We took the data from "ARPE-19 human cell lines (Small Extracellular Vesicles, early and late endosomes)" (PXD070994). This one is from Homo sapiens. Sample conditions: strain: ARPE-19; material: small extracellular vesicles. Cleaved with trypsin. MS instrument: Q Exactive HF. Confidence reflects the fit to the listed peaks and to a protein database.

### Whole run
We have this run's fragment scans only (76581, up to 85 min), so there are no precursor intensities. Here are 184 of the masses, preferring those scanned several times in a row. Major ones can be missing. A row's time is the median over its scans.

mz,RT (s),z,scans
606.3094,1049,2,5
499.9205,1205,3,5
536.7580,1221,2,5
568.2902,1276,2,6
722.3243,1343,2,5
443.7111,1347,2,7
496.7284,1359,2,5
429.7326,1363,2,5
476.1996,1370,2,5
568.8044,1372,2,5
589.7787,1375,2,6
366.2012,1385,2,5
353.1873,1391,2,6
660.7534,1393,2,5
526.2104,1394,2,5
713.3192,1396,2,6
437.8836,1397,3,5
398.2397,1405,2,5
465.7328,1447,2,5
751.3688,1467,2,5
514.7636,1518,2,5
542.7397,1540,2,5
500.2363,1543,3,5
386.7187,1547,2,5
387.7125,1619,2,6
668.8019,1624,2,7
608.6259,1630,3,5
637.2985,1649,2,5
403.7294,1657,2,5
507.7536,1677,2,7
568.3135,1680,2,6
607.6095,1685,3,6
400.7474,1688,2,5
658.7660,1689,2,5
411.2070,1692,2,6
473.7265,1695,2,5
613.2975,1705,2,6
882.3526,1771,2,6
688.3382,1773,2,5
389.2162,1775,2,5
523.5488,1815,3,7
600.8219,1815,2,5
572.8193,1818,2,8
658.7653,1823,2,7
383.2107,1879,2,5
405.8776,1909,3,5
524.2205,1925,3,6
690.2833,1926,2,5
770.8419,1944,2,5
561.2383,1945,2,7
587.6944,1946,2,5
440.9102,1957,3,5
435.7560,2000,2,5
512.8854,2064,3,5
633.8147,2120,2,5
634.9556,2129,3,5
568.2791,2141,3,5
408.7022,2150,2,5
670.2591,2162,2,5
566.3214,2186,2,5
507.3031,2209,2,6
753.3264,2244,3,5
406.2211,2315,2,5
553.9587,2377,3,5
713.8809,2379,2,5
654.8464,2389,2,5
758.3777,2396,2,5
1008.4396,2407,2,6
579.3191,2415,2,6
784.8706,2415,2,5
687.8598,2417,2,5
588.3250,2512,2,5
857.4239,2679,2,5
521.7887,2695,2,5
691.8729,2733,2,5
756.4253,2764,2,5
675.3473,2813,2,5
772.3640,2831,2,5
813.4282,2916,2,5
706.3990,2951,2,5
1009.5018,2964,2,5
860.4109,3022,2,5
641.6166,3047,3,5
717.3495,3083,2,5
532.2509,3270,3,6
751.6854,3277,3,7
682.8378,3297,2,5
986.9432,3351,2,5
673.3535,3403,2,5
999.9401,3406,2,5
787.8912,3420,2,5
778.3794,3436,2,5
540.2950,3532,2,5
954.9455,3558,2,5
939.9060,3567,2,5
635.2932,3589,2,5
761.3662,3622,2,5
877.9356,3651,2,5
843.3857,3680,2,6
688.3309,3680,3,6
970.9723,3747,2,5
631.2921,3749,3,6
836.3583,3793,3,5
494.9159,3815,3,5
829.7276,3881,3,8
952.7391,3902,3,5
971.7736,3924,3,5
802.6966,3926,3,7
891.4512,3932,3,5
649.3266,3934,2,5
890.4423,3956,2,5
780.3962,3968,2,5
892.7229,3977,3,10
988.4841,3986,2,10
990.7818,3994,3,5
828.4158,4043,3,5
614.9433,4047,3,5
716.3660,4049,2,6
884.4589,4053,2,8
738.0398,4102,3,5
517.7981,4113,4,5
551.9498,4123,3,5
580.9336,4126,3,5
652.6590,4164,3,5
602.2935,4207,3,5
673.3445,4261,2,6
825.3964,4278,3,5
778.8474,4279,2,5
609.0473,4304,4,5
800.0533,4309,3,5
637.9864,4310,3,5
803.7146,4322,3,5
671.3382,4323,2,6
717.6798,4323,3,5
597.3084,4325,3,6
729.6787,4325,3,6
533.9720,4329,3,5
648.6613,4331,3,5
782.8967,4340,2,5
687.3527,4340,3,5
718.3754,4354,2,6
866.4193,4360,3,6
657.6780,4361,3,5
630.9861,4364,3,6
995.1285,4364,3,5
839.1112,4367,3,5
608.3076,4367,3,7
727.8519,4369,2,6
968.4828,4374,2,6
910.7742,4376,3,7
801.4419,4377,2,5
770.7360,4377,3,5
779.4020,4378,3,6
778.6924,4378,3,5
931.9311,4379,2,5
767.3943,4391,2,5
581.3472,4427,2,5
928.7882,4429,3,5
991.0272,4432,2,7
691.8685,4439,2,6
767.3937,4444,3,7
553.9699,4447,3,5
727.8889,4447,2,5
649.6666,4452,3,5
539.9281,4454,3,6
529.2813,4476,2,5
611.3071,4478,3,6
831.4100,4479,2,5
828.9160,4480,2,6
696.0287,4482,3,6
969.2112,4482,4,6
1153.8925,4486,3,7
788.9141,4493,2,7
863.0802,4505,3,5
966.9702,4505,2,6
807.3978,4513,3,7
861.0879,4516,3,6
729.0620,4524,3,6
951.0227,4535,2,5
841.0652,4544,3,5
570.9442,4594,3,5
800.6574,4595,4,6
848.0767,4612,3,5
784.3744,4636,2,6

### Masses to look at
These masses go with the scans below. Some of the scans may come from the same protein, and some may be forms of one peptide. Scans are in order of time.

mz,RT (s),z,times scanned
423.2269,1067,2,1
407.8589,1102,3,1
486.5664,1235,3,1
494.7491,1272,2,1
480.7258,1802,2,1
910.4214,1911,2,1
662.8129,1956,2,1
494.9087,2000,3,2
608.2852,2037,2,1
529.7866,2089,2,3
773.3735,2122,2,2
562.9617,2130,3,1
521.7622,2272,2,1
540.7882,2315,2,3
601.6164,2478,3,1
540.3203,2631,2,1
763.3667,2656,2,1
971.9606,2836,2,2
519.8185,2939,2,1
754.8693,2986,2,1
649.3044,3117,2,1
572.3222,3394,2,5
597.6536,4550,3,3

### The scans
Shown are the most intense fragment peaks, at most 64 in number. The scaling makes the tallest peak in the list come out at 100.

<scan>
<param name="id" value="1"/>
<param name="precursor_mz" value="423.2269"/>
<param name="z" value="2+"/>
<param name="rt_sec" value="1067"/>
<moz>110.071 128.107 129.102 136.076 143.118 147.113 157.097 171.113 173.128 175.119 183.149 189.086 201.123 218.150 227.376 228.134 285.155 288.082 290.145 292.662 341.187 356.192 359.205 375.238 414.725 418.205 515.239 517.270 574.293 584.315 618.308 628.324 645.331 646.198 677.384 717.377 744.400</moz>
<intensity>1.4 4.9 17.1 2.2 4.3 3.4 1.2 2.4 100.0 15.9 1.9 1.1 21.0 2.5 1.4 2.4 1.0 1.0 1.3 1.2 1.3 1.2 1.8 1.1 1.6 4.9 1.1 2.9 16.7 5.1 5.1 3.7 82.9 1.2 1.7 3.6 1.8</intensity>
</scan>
What it could be:
1) TVAGVQDR	99%
Protein: Protein tweety homolog 3 (TTYH3, Q9C0H2)
Fragment assignments:
mz,ion
129.10,internal GV-CO
143.12,internal VA-CO
157.10,internal GV
171.11,internal VA
173.13,a2
175.12,y1
201.12,b2
228.13,internal VQ
285.16,internal GVQ
290.15,y2
356.19,internal AGVQ
418.21,y3
517.27,y4
574.29,y5
645.33,y6
744.40,y7

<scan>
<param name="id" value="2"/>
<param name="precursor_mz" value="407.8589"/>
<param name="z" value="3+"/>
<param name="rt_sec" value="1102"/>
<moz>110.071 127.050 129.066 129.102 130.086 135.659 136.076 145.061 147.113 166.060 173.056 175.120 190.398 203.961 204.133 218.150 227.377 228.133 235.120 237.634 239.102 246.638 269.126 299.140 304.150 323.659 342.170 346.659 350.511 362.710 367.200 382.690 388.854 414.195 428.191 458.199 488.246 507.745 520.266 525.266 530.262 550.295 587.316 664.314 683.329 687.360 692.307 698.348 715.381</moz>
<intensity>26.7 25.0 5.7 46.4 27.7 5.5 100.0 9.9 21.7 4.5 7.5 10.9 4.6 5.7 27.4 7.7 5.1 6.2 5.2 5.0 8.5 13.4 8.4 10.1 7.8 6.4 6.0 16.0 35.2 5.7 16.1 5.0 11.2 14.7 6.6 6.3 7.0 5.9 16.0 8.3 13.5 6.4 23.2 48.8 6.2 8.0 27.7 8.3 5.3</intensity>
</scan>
What it could be:
1) GDERPHYYGK	99%
Protein: Choline transporter-like protein 2 (SLC44A2, Q8IWA5)
Fragment assignments:
mz,ion
110.07,imm H
129.10,y1-H2O
130.09,y1-NH3
136.08,imm Y
145.06,a2
147.11,y1
173.06,b2
204.13,y2
235.12,internal PH
269.13,b5-H2O^2+
346.66,b6^2+
350.51,y8^3+
367.20,y3
382.69,y6^2+
388.85,y9^3+
428.19,b7^2+
458.20,b4
520.27,internal ERPH
525.27,y8^2+
530.26,y4
664.31,a6
692.31,b6

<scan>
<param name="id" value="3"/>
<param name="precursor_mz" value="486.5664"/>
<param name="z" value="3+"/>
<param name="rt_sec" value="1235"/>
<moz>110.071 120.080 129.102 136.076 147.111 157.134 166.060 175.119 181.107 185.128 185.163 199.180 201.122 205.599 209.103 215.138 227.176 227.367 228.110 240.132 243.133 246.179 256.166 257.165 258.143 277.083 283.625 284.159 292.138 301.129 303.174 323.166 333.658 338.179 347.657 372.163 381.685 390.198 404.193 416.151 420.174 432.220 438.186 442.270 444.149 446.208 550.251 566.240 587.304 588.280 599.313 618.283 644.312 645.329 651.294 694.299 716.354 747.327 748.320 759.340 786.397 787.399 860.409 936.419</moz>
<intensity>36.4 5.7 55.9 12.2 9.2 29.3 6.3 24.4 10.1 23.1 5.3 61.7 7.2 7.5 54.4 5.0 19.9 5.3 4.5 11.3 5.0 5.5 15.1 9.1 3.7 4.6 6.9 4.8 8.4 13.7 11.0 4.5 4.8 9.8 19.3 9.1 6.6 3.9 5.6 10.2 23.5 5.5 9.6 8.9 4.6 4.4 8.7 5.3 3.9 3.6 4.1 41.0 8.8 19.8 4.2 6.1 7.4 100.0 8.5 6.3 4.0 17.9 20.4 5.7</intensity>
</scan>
What it could be:
1) HYHQQIEM(ox)EKV	99%
Protein: Sushi domain-containing protein 5 (SUSD5, O60279)
Fragment assignments:
mz,ion
110.07,imm H
136.08,imm Y
246.18,y2
283.63,b4^2+
301.13,b2
347.66,b5^2+
404.19,b6^2+
420.17,b3-H2O
438.19,b3
566.24,b4
651.29,y5
694.30,b5
936.42,b7

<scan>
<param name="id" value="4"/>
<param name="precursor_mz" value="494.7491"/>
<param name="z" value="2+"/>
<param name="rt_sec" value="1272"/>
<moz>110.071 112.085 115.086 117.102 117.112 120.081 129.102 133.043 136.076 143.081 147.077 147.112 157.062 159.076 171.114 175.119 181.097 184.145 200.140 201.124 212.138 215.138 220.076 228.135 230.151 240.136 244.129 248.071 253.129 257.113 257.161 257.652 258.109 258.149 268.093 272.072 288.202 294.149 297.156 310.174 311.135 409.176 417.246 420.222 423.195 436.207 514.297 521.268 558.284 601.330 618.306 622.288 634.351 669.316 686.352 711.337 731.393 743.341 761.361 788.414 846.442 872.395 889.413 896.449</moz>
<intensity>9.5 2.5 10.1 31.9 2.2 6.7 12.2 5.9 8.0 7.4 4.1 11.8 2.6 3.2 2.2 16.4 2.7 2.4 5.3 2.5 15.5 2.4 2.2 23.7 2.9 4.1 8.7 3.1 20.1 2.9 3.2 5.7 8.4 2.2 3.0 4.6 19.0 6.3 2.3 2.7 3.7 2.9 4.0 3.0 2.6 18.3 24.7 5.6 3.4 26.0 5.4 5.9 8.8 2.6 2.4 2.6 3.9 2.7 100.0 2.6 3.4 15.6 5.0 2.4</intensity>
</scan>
What it could be:
1) VQC(cam)SPELR	99%
Protein: Frizzled-2 (FZD2, Q14332) (or a close relative)
Fragment assignments:
mz,ion
112.09,imm R-NH3
133.04,imm C(cam)
175.12,y1
200.14,a2
220.08,internal C(cam)S-CO
228.14,b2
248.07,internal C(cam)S
257.65,y4^2+
288.20,y2
417.25,y3
436.21,y7-H2O^2+
514.30,y4
601.33,y5
761.36,y6
872.40,y7-NH3
889.41,y7

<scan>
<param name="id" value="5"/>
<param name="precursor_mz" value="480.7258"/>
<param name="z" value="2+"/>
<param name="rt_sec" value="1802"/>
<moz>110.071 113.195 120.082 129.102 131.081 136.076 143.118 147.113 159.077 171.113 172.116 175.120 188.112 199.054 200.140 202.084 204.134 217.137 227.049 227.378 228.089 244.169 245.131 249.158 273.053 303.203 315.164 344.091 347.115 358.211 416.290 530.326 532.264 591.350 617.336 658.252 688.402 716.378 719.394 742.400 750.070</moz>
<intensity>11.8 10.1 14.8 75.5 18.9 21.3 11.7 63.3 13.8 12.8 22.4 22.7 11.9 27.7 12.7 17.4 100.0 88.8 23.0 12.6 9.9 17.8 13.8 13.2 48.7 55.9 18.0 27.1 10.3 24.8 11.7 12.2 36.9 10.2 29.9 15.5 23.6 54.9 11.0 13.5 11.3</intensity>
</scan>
What it could be:
1) C(pyrocam)EASNIVGK	75%
2) something else	25%
Protein: Cell adhesion molecule 1 (CADM1, Q9BY67), if the peptide is right
Fragment assignments:
mz,ion
129.10,y1-H2O
147.11,y1
204.13,y2
273.05,b2
303.20,y3
315.16,internal SNI
344.09,b3
416.29,y4
530.33,y5
658.25,b6
688.40,y7

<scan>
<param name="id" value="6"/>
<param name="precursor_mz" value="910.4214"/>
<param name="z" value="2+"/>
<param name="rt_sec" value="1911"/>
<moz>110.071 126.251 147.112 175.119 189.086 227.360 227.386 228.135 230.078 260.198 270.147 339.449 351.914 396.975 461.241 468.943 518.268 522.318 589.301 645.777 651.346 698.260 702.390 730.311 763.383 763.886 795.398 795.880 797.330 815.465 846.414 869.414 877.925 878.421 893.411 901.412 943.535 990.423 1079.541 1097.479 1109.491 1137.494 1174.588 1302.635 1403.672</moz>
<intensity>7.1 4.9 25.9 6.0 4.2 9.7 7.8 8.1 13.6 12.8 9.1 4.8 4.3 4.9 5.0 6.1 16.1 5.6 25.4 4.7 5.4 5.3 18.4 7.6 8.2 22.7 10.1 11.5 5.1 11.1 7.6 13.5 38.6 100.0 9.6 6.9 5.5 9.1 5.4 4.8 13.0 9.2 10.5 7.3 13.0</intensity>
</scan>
What it could be:
1) NDGSAERPYFM(ox)SSTLK at M+1	90%
Protein: Choline transporter-like protein 2 (SLC44A2, Q8IWA5)
Fragment assignments:
mz,ion
147.11,y1
230.08,b2
260.20,y2
730.31,b7
763.38,y14-CH4SO^2+
763.89,y14-CH4SO^2+ isotope
795.40,y14^2+
877.93,precursor-CH4SO^2+
878.42,precursor-CH4SO^2+ isotope
901.41,precursor-NH3^2+
990.42,b9
1137.49,b10

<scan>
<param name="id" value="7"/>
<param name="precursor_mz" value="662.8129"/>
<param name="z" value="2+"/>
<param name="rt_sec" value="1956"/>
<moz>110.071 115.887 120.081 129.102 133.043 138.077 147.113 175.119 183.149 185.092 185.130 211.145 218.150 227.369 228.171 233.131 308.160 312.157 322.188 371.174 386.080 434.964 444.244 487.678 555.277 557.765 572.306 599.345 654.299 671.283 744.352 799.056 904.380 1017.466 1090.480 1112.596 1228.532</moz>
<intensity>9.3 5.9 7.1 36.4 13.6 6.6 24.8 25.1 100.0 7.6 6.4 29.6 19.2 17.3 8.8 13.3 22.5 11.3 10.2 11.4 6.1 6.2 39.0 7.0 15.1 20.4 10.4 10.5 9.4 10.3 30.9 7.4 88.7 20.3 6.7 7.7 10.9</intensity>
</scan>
What it could be:
1) (pyro)-QVPIC(cam)GDQPEAK	99%
Protein: Metalloreductase STEAP3 (STEAP3, Q658P3)
Fragment assignments:
mz,ion
129.10,y1-H2O
133.04,imm C(cam)
147.11,y1
183.15,internal PI-CO
211.15,internal PI
218.15,y2
308.16,b3
371.17,internal PIC(cam)
444.24,y4
555.28,y5-NH3
557.77,y10^2+
572.31,y5
654.30,precursor-NH3^2+
671.28,internal PIC(cam)GDQ
744.35,y7
904.38,y8
1017.47,y9

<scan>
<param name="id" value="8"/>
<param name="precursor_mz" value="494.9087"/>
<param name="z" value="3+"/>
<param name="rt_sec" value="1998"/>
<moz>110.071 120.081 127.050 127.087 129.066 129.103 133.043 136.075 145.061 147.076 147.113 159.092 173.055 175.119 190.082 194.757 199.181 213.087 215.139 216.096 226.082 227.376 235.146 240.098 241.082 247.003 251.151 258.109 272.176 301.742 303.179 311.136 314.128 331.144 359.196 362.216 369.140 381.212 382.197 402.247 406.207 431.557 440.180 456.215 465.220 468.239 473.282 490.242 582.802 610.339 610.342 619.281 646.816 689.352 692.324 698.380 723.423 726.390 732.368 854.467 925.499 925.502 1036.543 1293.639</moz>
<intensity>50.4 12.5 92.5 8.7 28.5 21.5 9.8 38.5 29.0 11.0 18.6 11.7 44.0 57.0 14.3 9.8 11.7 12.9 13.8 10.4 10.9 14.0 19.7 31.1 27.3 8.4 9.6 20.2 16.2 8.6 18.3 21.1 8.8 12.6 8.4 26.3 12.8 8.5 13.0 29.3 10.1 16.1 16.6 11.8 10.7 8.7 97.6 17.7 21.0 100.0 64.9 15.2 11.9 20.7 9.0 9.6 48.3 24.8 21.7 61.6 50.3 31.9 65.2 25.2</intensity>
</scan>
What it could be:
1) GDQEQAMLHAVQR	99%
Protein: Ras GTPase-activating-like protein IQGAP3 (IQGAP3, Q86VI3)
Fragment assignments:
mz,ion
110.07,imm H
145.06,a2
173.06,b2
175.12,y1
240.10,internal QE-H2O
251.15,internal LH
258.11,internal QE
303.18,y2
331.14,internal QAM
362.22,y6^2+
402.25,y3
473.28,y4
582.80,y10-H2O^2+
610.34,y5
723.42,y6
854.47,y7
925.50,y8
1036.54,y9-NH3
1293.64,y11-NH3

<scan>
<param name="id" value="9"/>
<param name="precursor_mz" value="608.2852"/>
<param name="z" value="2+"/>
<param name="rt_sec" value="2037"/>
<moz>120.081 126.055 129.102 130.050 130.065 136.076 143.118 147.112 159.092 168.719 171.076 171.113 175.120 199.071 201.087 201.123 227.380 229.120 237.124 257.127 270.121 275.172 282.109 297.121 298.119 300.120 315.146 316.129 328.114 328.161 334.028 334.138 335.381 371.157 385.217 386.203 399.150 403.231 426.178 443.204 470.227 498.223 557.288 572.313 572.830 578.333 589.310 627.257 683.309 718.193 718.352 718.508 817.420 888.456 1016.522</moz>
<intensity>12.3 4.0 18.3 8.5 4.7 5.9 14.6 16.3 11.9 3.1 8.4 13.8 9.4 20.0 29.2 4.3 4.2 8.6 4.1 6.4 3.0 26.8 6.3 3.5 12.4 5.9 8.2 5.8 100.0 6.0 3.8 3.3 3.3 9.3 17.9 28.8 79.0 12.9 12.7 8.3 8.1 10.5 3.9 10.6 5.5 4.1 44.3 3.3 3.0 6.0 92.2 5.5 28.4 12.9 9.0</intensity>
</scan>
What it could be:
1) ESE(-h2o)AVEWQQK	40%
2) ES(-h2o)EAVEWQQK	25%
3) E(-h2o)SEAVEWQQK	20%
The site of the modification is ambiguous.
Protein: Moesin (MSN, P26038)
Fragment assignments under the best match:
mz,ion
129.10,y1-H2O
143.12,internal AV-CO
147.11,y1
159.09,imm W
171.11,internal AV
199.07,b2-H2O
201.12,internal VE-CO
229.12,internal VE
275.17,y2
298.12,internal EW-H2O
300.12,a3
315.15,internal WQ
316.13,internal EW
328.11,b3
371.16,a4
385.22,y3-H2O
386.20,y3-NH3
399.15,b4
403.23,y3
443.20,internal WQQ
470.23,a5
498.22,b5
589.31,y4
627.26,b6
718.35,y5
817.42,y6
888.46,y7

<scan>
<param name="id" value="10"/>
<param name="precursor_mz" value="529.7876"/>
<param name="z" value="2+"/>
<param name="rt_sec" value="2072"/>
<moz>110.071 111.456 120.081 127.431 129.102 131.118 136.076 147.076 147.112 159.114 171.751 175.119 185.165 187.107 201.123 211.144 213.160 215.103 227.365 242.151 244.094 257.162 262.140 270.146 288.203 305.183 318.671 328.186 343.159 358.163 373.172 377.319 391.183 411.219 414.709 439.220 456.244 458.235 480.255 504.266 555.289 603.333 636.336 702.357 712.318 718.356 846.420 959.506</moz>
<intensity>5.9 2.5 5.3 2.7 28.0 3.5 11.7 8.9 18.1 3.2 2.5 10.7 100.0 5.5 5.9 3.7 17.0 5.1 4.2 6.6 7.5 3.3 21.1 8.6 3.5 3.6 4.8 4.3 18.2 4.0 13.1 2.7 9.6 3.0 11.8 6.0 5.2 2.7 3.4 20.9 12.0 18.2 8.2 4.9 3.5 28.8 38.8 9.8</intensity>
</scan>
What it could be:
1) VIQDVLEDK	99%
Protein: Ras GTPase-activating-like protein IQGAP3 (IQGAP3, Q86VI3)
Fragment assignments:
mz,ion
129.10,y1-H2O
147.11,y1
185.17,a2
187.11,internal DV-CO
213.16,b2
215.10,internal DV
242.15,internal IQ
244.09,internal QD
262.14,y2
328.19,internal DVL
343.16,internal QDV
358.16,internal LED
373.17,y3-H2O
391.18,y3
414.71,y7-H2O^2+
439.22,b4-NH3
456.24,b4
480.26,y8^2+
504.27,y4
603.33,y5
718.36,y6
846.42,y7
959.51,y8

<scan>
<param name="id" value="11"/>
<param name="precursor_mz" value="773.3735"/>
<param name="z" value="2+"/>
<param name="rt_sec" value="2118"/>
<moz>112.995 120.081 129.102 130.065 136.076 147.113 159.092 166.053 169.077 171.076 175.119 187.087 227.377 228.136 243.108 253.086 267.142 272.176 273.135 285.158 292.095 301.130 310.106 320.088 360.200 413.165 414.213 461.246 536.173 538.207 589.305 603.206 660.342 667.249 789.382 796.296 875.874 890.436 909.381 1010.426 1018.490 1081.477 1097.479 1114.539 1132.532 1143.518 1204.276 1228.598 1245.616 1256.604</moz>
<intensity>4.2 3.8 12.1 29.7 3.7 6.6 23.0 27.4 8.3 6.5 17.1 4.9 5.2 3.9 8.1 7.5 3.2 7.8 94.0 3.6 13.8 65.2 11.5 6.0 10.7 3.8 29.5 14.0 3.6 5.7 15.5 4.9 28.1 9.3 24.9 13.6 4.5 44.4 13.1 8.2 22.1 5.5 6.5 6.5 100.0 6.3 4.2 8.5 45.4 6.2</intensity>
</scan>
What it could be:
1) NWINQTEAQTGQR	99%
Protein: Ras GTPase-activating-like protein IQGAP3 (IQGAP3, Q86VI3)
Fragment assignments:
mz,ion
159.09,imm W
175.12,y1
228.14,internal IN
243.11,internal NQ
273.14,a2
301.13,b2
360.20,y3
414.21,b3
461.25,y4
589.31,y5
660.34,y6
789.38,y7
890.44,y8
1018.49,y9
1132.53,y10
1228.60,y11-NH3
1245.62,y11

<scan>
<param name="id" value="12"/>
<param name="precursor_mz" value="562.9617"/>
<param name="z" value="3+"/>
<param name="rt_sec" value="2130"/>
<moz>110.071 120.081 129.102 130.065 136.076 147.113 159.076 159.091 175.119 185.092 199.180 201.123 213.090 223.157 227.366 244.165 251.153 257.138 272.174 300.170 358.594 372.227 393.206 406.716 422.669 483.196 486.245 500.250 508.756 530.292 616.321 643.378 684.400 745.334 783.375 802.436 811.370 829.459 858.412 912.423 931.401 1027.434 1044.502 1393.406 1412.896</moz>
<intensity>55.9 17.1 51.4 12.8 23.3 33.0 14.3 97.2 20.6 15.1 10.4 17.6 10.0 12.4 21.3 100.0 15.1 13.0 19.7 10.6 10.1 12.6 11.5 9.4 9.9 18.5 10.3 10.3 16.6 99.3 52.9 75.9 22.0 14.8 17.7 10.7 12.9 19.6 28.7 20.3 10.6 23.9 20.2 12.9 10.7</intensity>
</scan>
What it could be:
1) KKDEEDLWISAQPK	99%
Protein: Uncharacterized protein KIAA0040 (KIAA0040, Q15053)
Fragment assignments:
mz,ion
129.10,b2^2+
147.11,y1
159.08,internal SA
159.09,imm W
201.12,internal IS
244.17,y2
257.14,y5-NH3^2+
272.17,internal LW-CO
300.17,internal LW
372.23,b3
406.72,y7-NH3^2+
530.29,y5
643.38,y6
745.33,b6
829.46,y7
858.41,b7
1044.50,b8

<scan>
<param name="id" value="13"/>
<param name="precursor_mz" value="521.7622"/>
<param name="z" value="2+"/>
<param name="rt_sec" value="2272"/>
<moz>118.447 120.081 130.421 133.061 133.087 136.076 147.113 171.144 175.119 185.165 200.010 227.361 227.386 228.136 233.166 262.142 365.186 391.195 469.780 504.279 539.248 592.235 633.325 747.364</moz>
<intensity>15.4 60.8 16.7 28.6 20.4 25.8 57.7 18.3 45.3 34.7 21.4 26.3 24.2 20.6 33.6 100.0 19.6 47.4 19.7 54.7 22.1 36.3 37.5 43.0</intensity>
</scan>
What it could be:
1) (pyro)-QALNEIESR	99%
Protein: Syntaxin-2 (STX2, P32856)
Fragment assignments:
mz,ion
175.12,y1
391.20,y3
504.28,y4
539.25,b5
633.33,y5
747.36,y6

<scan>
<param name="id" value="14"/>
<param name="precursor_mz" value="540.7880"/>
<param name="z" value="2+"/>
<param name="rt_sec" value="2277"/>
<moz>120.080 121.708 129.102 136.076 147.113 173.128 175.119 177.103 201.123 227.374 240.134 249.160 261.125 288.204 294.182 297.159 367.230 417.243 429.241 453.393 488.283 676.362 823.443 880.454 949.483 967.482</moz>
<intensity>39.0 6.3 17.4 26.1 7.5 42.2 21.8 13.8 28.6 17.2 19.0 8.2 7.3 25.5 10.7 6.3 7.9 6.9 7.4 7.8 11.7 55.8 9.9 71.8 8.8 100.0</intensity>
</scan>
What it could be:
1) ISGFSTAEIR	99%
Protein: Intraflagellar transport protein 81 homolog (IFT81, Q8WYA0)
Fragment assignments:
mz,ion
120.08,imm F
173.13,a2
175.12,y1
201.12,b2
240.13,b3-H2O
288.20,y2
417.24,y3
488.28,y4
676.36,y6
823.44,y7
880.45,y8
949.48,y9-H2O
967.48,y9

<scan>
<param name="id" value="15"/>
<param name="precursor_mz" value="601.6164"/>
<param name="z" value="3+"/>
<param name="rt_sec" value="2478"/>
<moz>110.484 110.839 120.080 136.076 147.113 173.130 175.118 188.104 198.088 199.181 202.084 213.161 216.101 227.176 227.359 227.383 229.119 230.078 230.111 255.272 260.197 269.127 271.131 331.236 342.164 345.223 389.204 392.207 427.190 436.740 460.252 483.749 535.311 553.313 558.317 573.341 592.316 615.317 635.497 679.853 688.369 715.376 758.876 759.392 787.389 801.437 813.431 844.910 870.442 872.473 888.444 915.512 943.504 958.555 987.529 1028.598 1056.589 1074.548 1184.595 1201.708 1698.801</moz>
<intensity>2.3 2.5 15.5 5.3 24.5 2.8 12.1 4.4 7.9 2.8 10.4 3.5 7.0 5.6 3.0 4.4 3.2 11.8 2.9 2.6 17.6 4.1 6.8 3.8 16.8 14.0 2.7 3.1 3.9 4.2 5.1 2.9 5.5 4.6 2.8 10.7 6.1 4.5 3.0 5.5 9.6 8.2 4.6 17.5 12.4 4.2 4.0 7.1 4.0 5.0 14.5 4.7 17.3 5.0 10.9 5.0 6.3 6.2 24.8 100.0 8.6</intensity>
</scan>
What it could be:
1) NDGSAERPYFMSSTLK	99%
Protein: Choline transporter-like protein 2 (SLC44A2, Q8IWA5)
Fragment assignments:
mz,ion
120.08,imm F
136.08,imm Y
147.11,y1
198.09,internal GSA-H2O
202.08,a2
216.10,internal GSA
230.08,b2
260.20,y2
389.20,internal SSTL
535.31,y5
615.32,y10^2+
679.85,y11^2+
758.88,y13^2+
787.39,y14^2+
813.43,y7
844.91,y15^2+

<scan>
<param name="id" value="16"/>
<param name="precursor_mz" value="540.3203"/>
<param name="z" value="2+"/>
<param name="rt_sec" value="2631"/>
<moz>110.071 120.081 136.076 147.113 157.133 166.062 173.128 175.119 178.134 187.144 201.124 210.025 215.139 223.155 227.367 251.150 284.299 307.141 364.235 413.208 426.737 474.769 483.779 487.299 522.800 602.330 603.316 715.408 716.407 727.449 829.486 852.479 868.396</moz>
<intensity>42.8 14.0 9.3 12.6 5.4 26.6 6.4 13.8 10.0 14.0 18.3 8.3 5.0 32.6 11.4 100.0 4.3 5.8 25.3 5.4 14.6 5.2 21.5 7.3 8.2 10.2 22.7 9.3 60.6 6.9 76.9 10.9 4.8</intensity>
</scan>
What it could be:
1) LHLNSNLLR	70%
2) something else	30%
Fragment assignments:
mz,ion
110.07,imm H
175.12,y1
223.16,a2
251.15,b2
364.24,b3
474.77,y8-H2O^2+
483.78,y8^2+
716.41,y6
829.49,y7

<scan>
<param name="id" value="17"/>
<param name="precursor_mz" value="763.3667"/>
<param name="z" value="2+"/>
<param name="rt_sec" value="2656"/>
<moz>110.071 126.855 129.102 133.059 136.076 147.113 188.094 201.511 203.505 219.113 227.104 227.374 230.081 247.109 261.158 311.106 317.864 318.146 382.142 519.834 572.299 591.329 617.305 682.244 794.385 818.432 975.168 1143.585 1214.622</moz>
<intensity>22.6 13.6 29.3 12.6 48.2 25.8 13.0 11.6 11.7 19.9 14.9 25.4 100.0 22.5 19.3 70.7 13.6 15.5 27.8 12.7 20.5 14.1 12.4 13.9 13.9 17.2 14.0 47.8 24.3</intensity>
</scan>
What it could be:
1) YM(ox)APEVLDESLNK at M+1	85%
2) something else	15%
Protein: Bone morphogenetic protein receptor type-1A (BMPR1A, P36894)
Fragment assignments:
mz,ion
129.10,y1-H2O
136.08,imm Y
147.11,y1
227.10,internal PE
247.11,b2-CH4SO
261.16,y2
311.11,b2
318.15,b3-CH4SO
382.14,b3
572.30,y10^2+
818.43,y7
1143.59,y10
1214.62,y11

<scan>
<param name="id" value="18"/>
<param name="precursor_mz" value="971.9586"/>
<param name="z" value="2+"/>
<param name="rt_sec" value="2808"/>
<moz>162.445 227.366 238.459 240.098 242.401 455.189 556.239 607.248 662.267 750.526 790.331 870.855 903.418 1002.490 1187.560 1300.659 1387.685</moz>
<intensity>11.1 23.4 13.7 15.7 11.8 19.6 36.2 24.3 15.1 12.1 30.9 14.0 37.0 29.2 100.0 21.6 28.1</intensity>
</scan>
What it could be:
1) (pyro)-QQSQTSIGQVIQEGGEDR	99%
Protein: Intraflagellar transport protein 81 homolog (IFT81, Q8WYA0)
Fragment assignments:
mz,ion
240.10,b2
455.19,b4
556.24,b5
662.27,y6
790.33,y7
903.42,y8
1002.49,y9
1187.56,y11
1300.66,y12
1387.69,y13

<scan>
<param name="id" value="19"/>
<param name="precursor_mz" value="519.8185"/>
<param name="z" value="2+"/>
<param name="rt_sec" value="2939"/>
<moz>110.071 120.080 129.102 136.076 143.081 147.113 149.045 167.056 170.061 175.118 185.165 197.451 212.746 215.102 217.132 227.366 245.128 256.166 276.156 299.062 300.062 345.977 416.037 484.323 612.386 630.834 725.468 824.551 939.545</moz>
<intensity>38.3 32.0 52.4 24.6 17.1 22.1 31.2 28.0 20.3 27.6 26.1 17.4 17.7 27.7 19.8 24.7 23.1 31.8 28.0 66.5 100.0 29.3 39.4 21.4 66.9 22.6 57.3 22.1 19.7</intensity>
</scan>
What it could be:
1) VDVIQVRPL	99%
Protein: Opsin-3 (OPN3, Q9H1Y3)
Fragment assignments:
mz,ion
215.10,b2
484.32,y4
612.39,y5
725.47,y6
824.55,y7
939.55,y8

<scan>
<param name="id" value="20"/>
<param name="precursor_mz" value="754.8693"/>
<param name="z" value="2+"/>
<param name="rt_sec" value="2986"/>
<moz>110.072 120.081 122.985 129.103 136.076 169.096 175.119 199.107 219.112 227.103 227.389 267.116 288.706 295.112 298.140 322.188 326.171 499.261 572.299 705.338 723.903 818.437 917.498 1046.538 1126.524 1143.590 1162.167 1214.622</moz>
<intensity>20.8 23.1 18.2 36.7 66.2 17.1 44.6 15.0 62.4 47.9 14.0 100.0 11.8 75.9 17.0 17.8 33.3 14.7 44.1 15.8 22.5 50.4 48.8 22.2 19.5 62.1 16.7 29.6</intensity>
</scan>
What it could be:
1) YMAPEVLDESLNK	99%
Protein: Bone morphogenetic protein receptor type-1A (BMPR1A, P36894)
Fragment assignments:
mz,ion
129.10,y1-H2O
136.08,imm Y
169.10,internal AP
199.11,internal PE-CO
227.10,internal PE
267.12,a2
295.11,b2
298.14,internal APE
326.17,internal PEV
572.30,y10^2+
705.34,y6
818.44,y7
917.50,y8
1046.54,y9
1143.59,y10
1214.62,y11

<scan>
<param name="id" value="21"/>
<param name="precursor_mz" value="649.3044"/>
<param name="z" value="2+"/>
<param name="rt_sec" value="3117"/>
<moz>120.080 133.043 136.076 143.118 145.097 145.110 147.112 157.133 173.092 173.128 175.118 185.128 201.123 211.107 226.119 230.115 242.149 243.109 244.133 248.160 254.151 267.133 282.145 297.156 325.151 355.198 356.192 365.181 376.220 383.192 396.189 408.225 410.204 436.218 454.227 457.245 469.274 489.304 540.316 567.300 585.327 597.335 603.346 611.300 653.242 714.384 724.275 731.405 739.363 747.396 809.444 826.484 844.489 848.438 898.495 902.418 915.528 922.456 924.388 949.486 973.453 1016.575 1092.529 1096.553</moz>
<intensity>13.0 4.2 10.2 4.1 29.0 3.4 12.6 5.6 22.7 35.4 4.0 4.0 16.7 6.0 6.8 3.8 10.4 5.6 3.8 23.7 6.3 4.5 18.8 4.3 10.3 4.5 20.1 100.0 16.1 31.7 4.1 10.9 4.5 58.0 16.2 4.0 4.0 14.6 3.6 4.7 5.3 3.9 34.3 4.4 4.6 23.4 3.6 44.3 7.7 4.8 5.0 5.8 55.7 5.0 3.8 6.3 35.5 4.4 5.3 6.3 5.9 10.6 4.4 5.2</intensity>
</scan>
What it could be:
1) (pyro)-QNVAYQYLC(cam)R	80%
2) (pyro)-QVNAYQYLC(cam)R	5%
The order of two neighbouring residues is in doubt.
Protein: Ras GTPase-activating-like protein IQGAP3 (IQGAP3, Q86VI3), if the peptide is right
Fragment assignments under the best match:
mz,ion
133.04,imm C(cam)
136.08,imm Y
175.12,y1
297.16,a3
325.15,b3
396.19,b4
611.30,y4
739.36,y5
902.42,y6
973.45,y7

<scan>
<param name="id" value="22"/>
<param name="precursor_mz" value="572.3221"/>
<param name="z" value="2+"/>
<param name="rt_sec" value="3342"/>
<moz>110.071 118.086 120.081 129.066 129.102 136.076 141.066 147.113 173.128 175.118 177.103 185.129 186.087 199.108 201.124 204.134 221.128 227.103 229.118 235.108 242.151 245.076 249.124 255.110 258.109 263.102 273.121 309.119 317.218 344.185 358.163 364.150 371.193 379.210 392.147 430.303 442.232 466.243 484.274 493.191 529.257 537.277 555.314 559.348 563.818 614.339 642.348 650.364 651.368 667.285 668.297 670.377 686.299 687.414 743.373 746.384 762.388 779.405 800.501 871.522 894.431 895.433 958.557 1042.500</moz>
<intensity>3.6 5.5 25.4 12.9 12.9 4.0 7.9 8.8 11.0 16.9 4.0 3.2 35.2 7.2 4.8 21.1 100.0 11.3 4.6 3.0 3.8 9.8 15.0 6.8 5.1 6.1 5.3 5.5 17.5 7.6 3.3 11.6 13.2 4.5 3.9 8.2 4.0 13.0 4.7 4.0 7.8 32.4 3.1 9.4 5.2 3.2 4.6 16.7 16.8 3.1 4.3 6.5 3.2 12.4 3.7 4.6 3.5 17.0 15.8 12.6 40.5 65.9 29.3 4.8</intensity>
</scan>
What it could be:
1) GQSALQEILGK	99%
Protein: Ras GTPase-activating-like protein IQGAP3 (IQGAP3, Q86VI3)
Fragment assignments:
mz,ion
129.10,y1-H2O
147.11,y1
186.09,b2
204.13,y2
255.11,b3-H2O
273.12,b3
317.22,y3
371.19,internal LQE
430.30,y4
442.23,internal ALQE
484.27,internal LQEI
559.35,y5
563.82,precursor-NH3^2+
670.38,y6-NH3
687.41,y6
800.50,y7
871.52,y8
958.56,y9
Likely interfering peptide: TFDEIASGFR (2+), giving y1 175.12, b2 249.12, b3 364.15, y3 379.21, y4 466.24, b4 493.19, y5 537.28, y6 650.36, y7 779.41, y8 894.43

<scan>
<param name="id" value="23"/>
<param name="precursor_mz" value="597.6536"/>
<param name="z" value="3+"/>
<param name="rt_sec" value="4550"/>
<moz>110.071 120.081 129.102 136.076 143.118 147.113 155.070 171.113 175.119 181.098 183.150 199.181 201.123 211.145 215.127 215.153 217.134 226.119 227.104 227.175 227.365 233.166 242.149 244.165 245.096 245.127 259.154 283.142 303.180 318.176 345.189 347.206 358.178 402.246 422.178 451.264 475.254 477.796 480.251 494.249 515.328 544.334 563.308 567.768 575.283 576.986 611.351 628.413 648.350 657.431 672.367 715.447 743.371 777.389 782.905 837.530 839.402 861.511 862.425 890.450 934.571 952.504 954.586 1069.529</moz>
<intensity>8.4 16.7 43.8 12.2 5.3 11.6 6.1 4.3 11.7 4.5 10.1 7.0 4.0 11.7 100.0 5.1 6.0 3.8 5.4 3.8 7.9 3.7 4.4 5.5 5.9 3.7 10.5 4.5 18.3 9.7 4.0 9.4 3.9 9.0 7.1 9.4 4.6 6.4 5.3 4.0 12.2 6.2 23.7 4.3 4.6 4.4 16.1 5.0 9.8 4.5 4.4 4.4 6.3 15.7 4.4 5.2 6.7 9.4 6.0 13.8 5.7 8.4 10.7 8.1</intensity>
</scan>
What it could be:
1) VKDRDEFPM(ox)ILIGNK	90%
Protein: Ras-related protein R-Ras2 (RRAS2, P62070)
Fragment assignments:
mz,ion
120.08,imm F
129.10,y1-H2O
147.11,y1
211.15,b2-NH3
318.18,y3
451.26,y8^2+
494.25,b8^2+
567.77,b9^2+
657.43,y6
743.37,b6

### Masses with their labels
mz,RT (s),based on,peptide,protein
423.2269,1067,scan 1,TVAGVQDR,TTYH3
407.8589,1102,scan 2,GDERPHYYGK,SLC44A2
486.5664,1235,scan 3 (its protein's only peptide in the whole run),HYHQQIEM(ox)EKV,SUSD5 (rests on one peptide)
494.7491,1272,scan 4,VQC(cam)SPELR,FZD2 (or a close relative)
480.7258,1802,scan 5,C(pyrocam)EASNIVGK (uncertain),"CADM1, if the peptide is right"
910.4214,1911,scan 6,NDGSAERPYFM(ox)SSTLK at M+1,SLC44A2
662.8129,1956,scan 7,(pyro)-QVPIC(cam)GDQPEAK,STEAP3
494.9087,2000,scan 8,GDQEQAMLHAVQR,IQGAP3
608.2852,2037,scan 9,ESE(-h2o)AVEWQQK (site uncertain),MSN
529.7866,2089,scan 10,VIQDVLEDK,IQGAP3
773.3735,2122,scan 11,NWINQTEAQTGQR,IQGAP3
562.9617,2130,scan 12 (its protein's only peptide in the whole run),KKDEEDLWISAQPK,KIAA0040 (rests on one peptide)
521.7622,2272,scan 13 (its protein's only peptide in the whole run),(pyro)-QALNEIESR,STX2 (rests on one peptide)
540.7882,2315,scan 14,ISGFSTAEIR,IFT81
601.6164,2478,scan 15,NDGSAERPYFMSSTLK,SLC44A2
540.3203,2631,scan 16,LHLNSNLLR (uncertain),-
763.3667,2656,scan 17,YM(ox)APEVLDESLNK at M+1,BMPR1A
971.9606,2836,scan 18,(pyro)-QQSQTSIGQVIQEGGEDR,IFT81
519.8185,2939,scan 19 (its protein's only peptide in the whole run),VDVIQVRPL,OPN3 (rests on one peptide)
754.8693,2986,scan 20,YMAPEVLDESLNK,BMPR1A
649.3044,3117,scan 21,(pyro)-QNVAYQYLC(cam)R (uncertain),"IQGAP3, if the peptide is right"
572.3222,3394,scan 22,GQSALQEILGK,IQGAP3
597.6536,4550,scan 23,VKDRDEFPM(ox)ILIGNK,RRAS2

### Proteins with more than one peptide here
- Scans 2, 6 and 15: 2 peptides of Choline transporter-like protein 2 (SLC44A2, Q8IWA5). These scans cover residues 2-11 and 678-693 of its 706 residues.
- Scans 8, 10, 11 and 22: 4 peptides of Ras GTPase-activating-like protein IQGAP3 (IQGAP3, Q86VI3). These scans cover residues 371-383, 1048-1067 and 1081-1093 of its 1631 residues. Scan 21 may belong here too.
- Scans 14 and 18: 2 peptides of Intraflagellar transport protein 81 homolog (IFT81, Q8WYA0). These scans cover residues 163-172 and 656-673 of its 676 residues.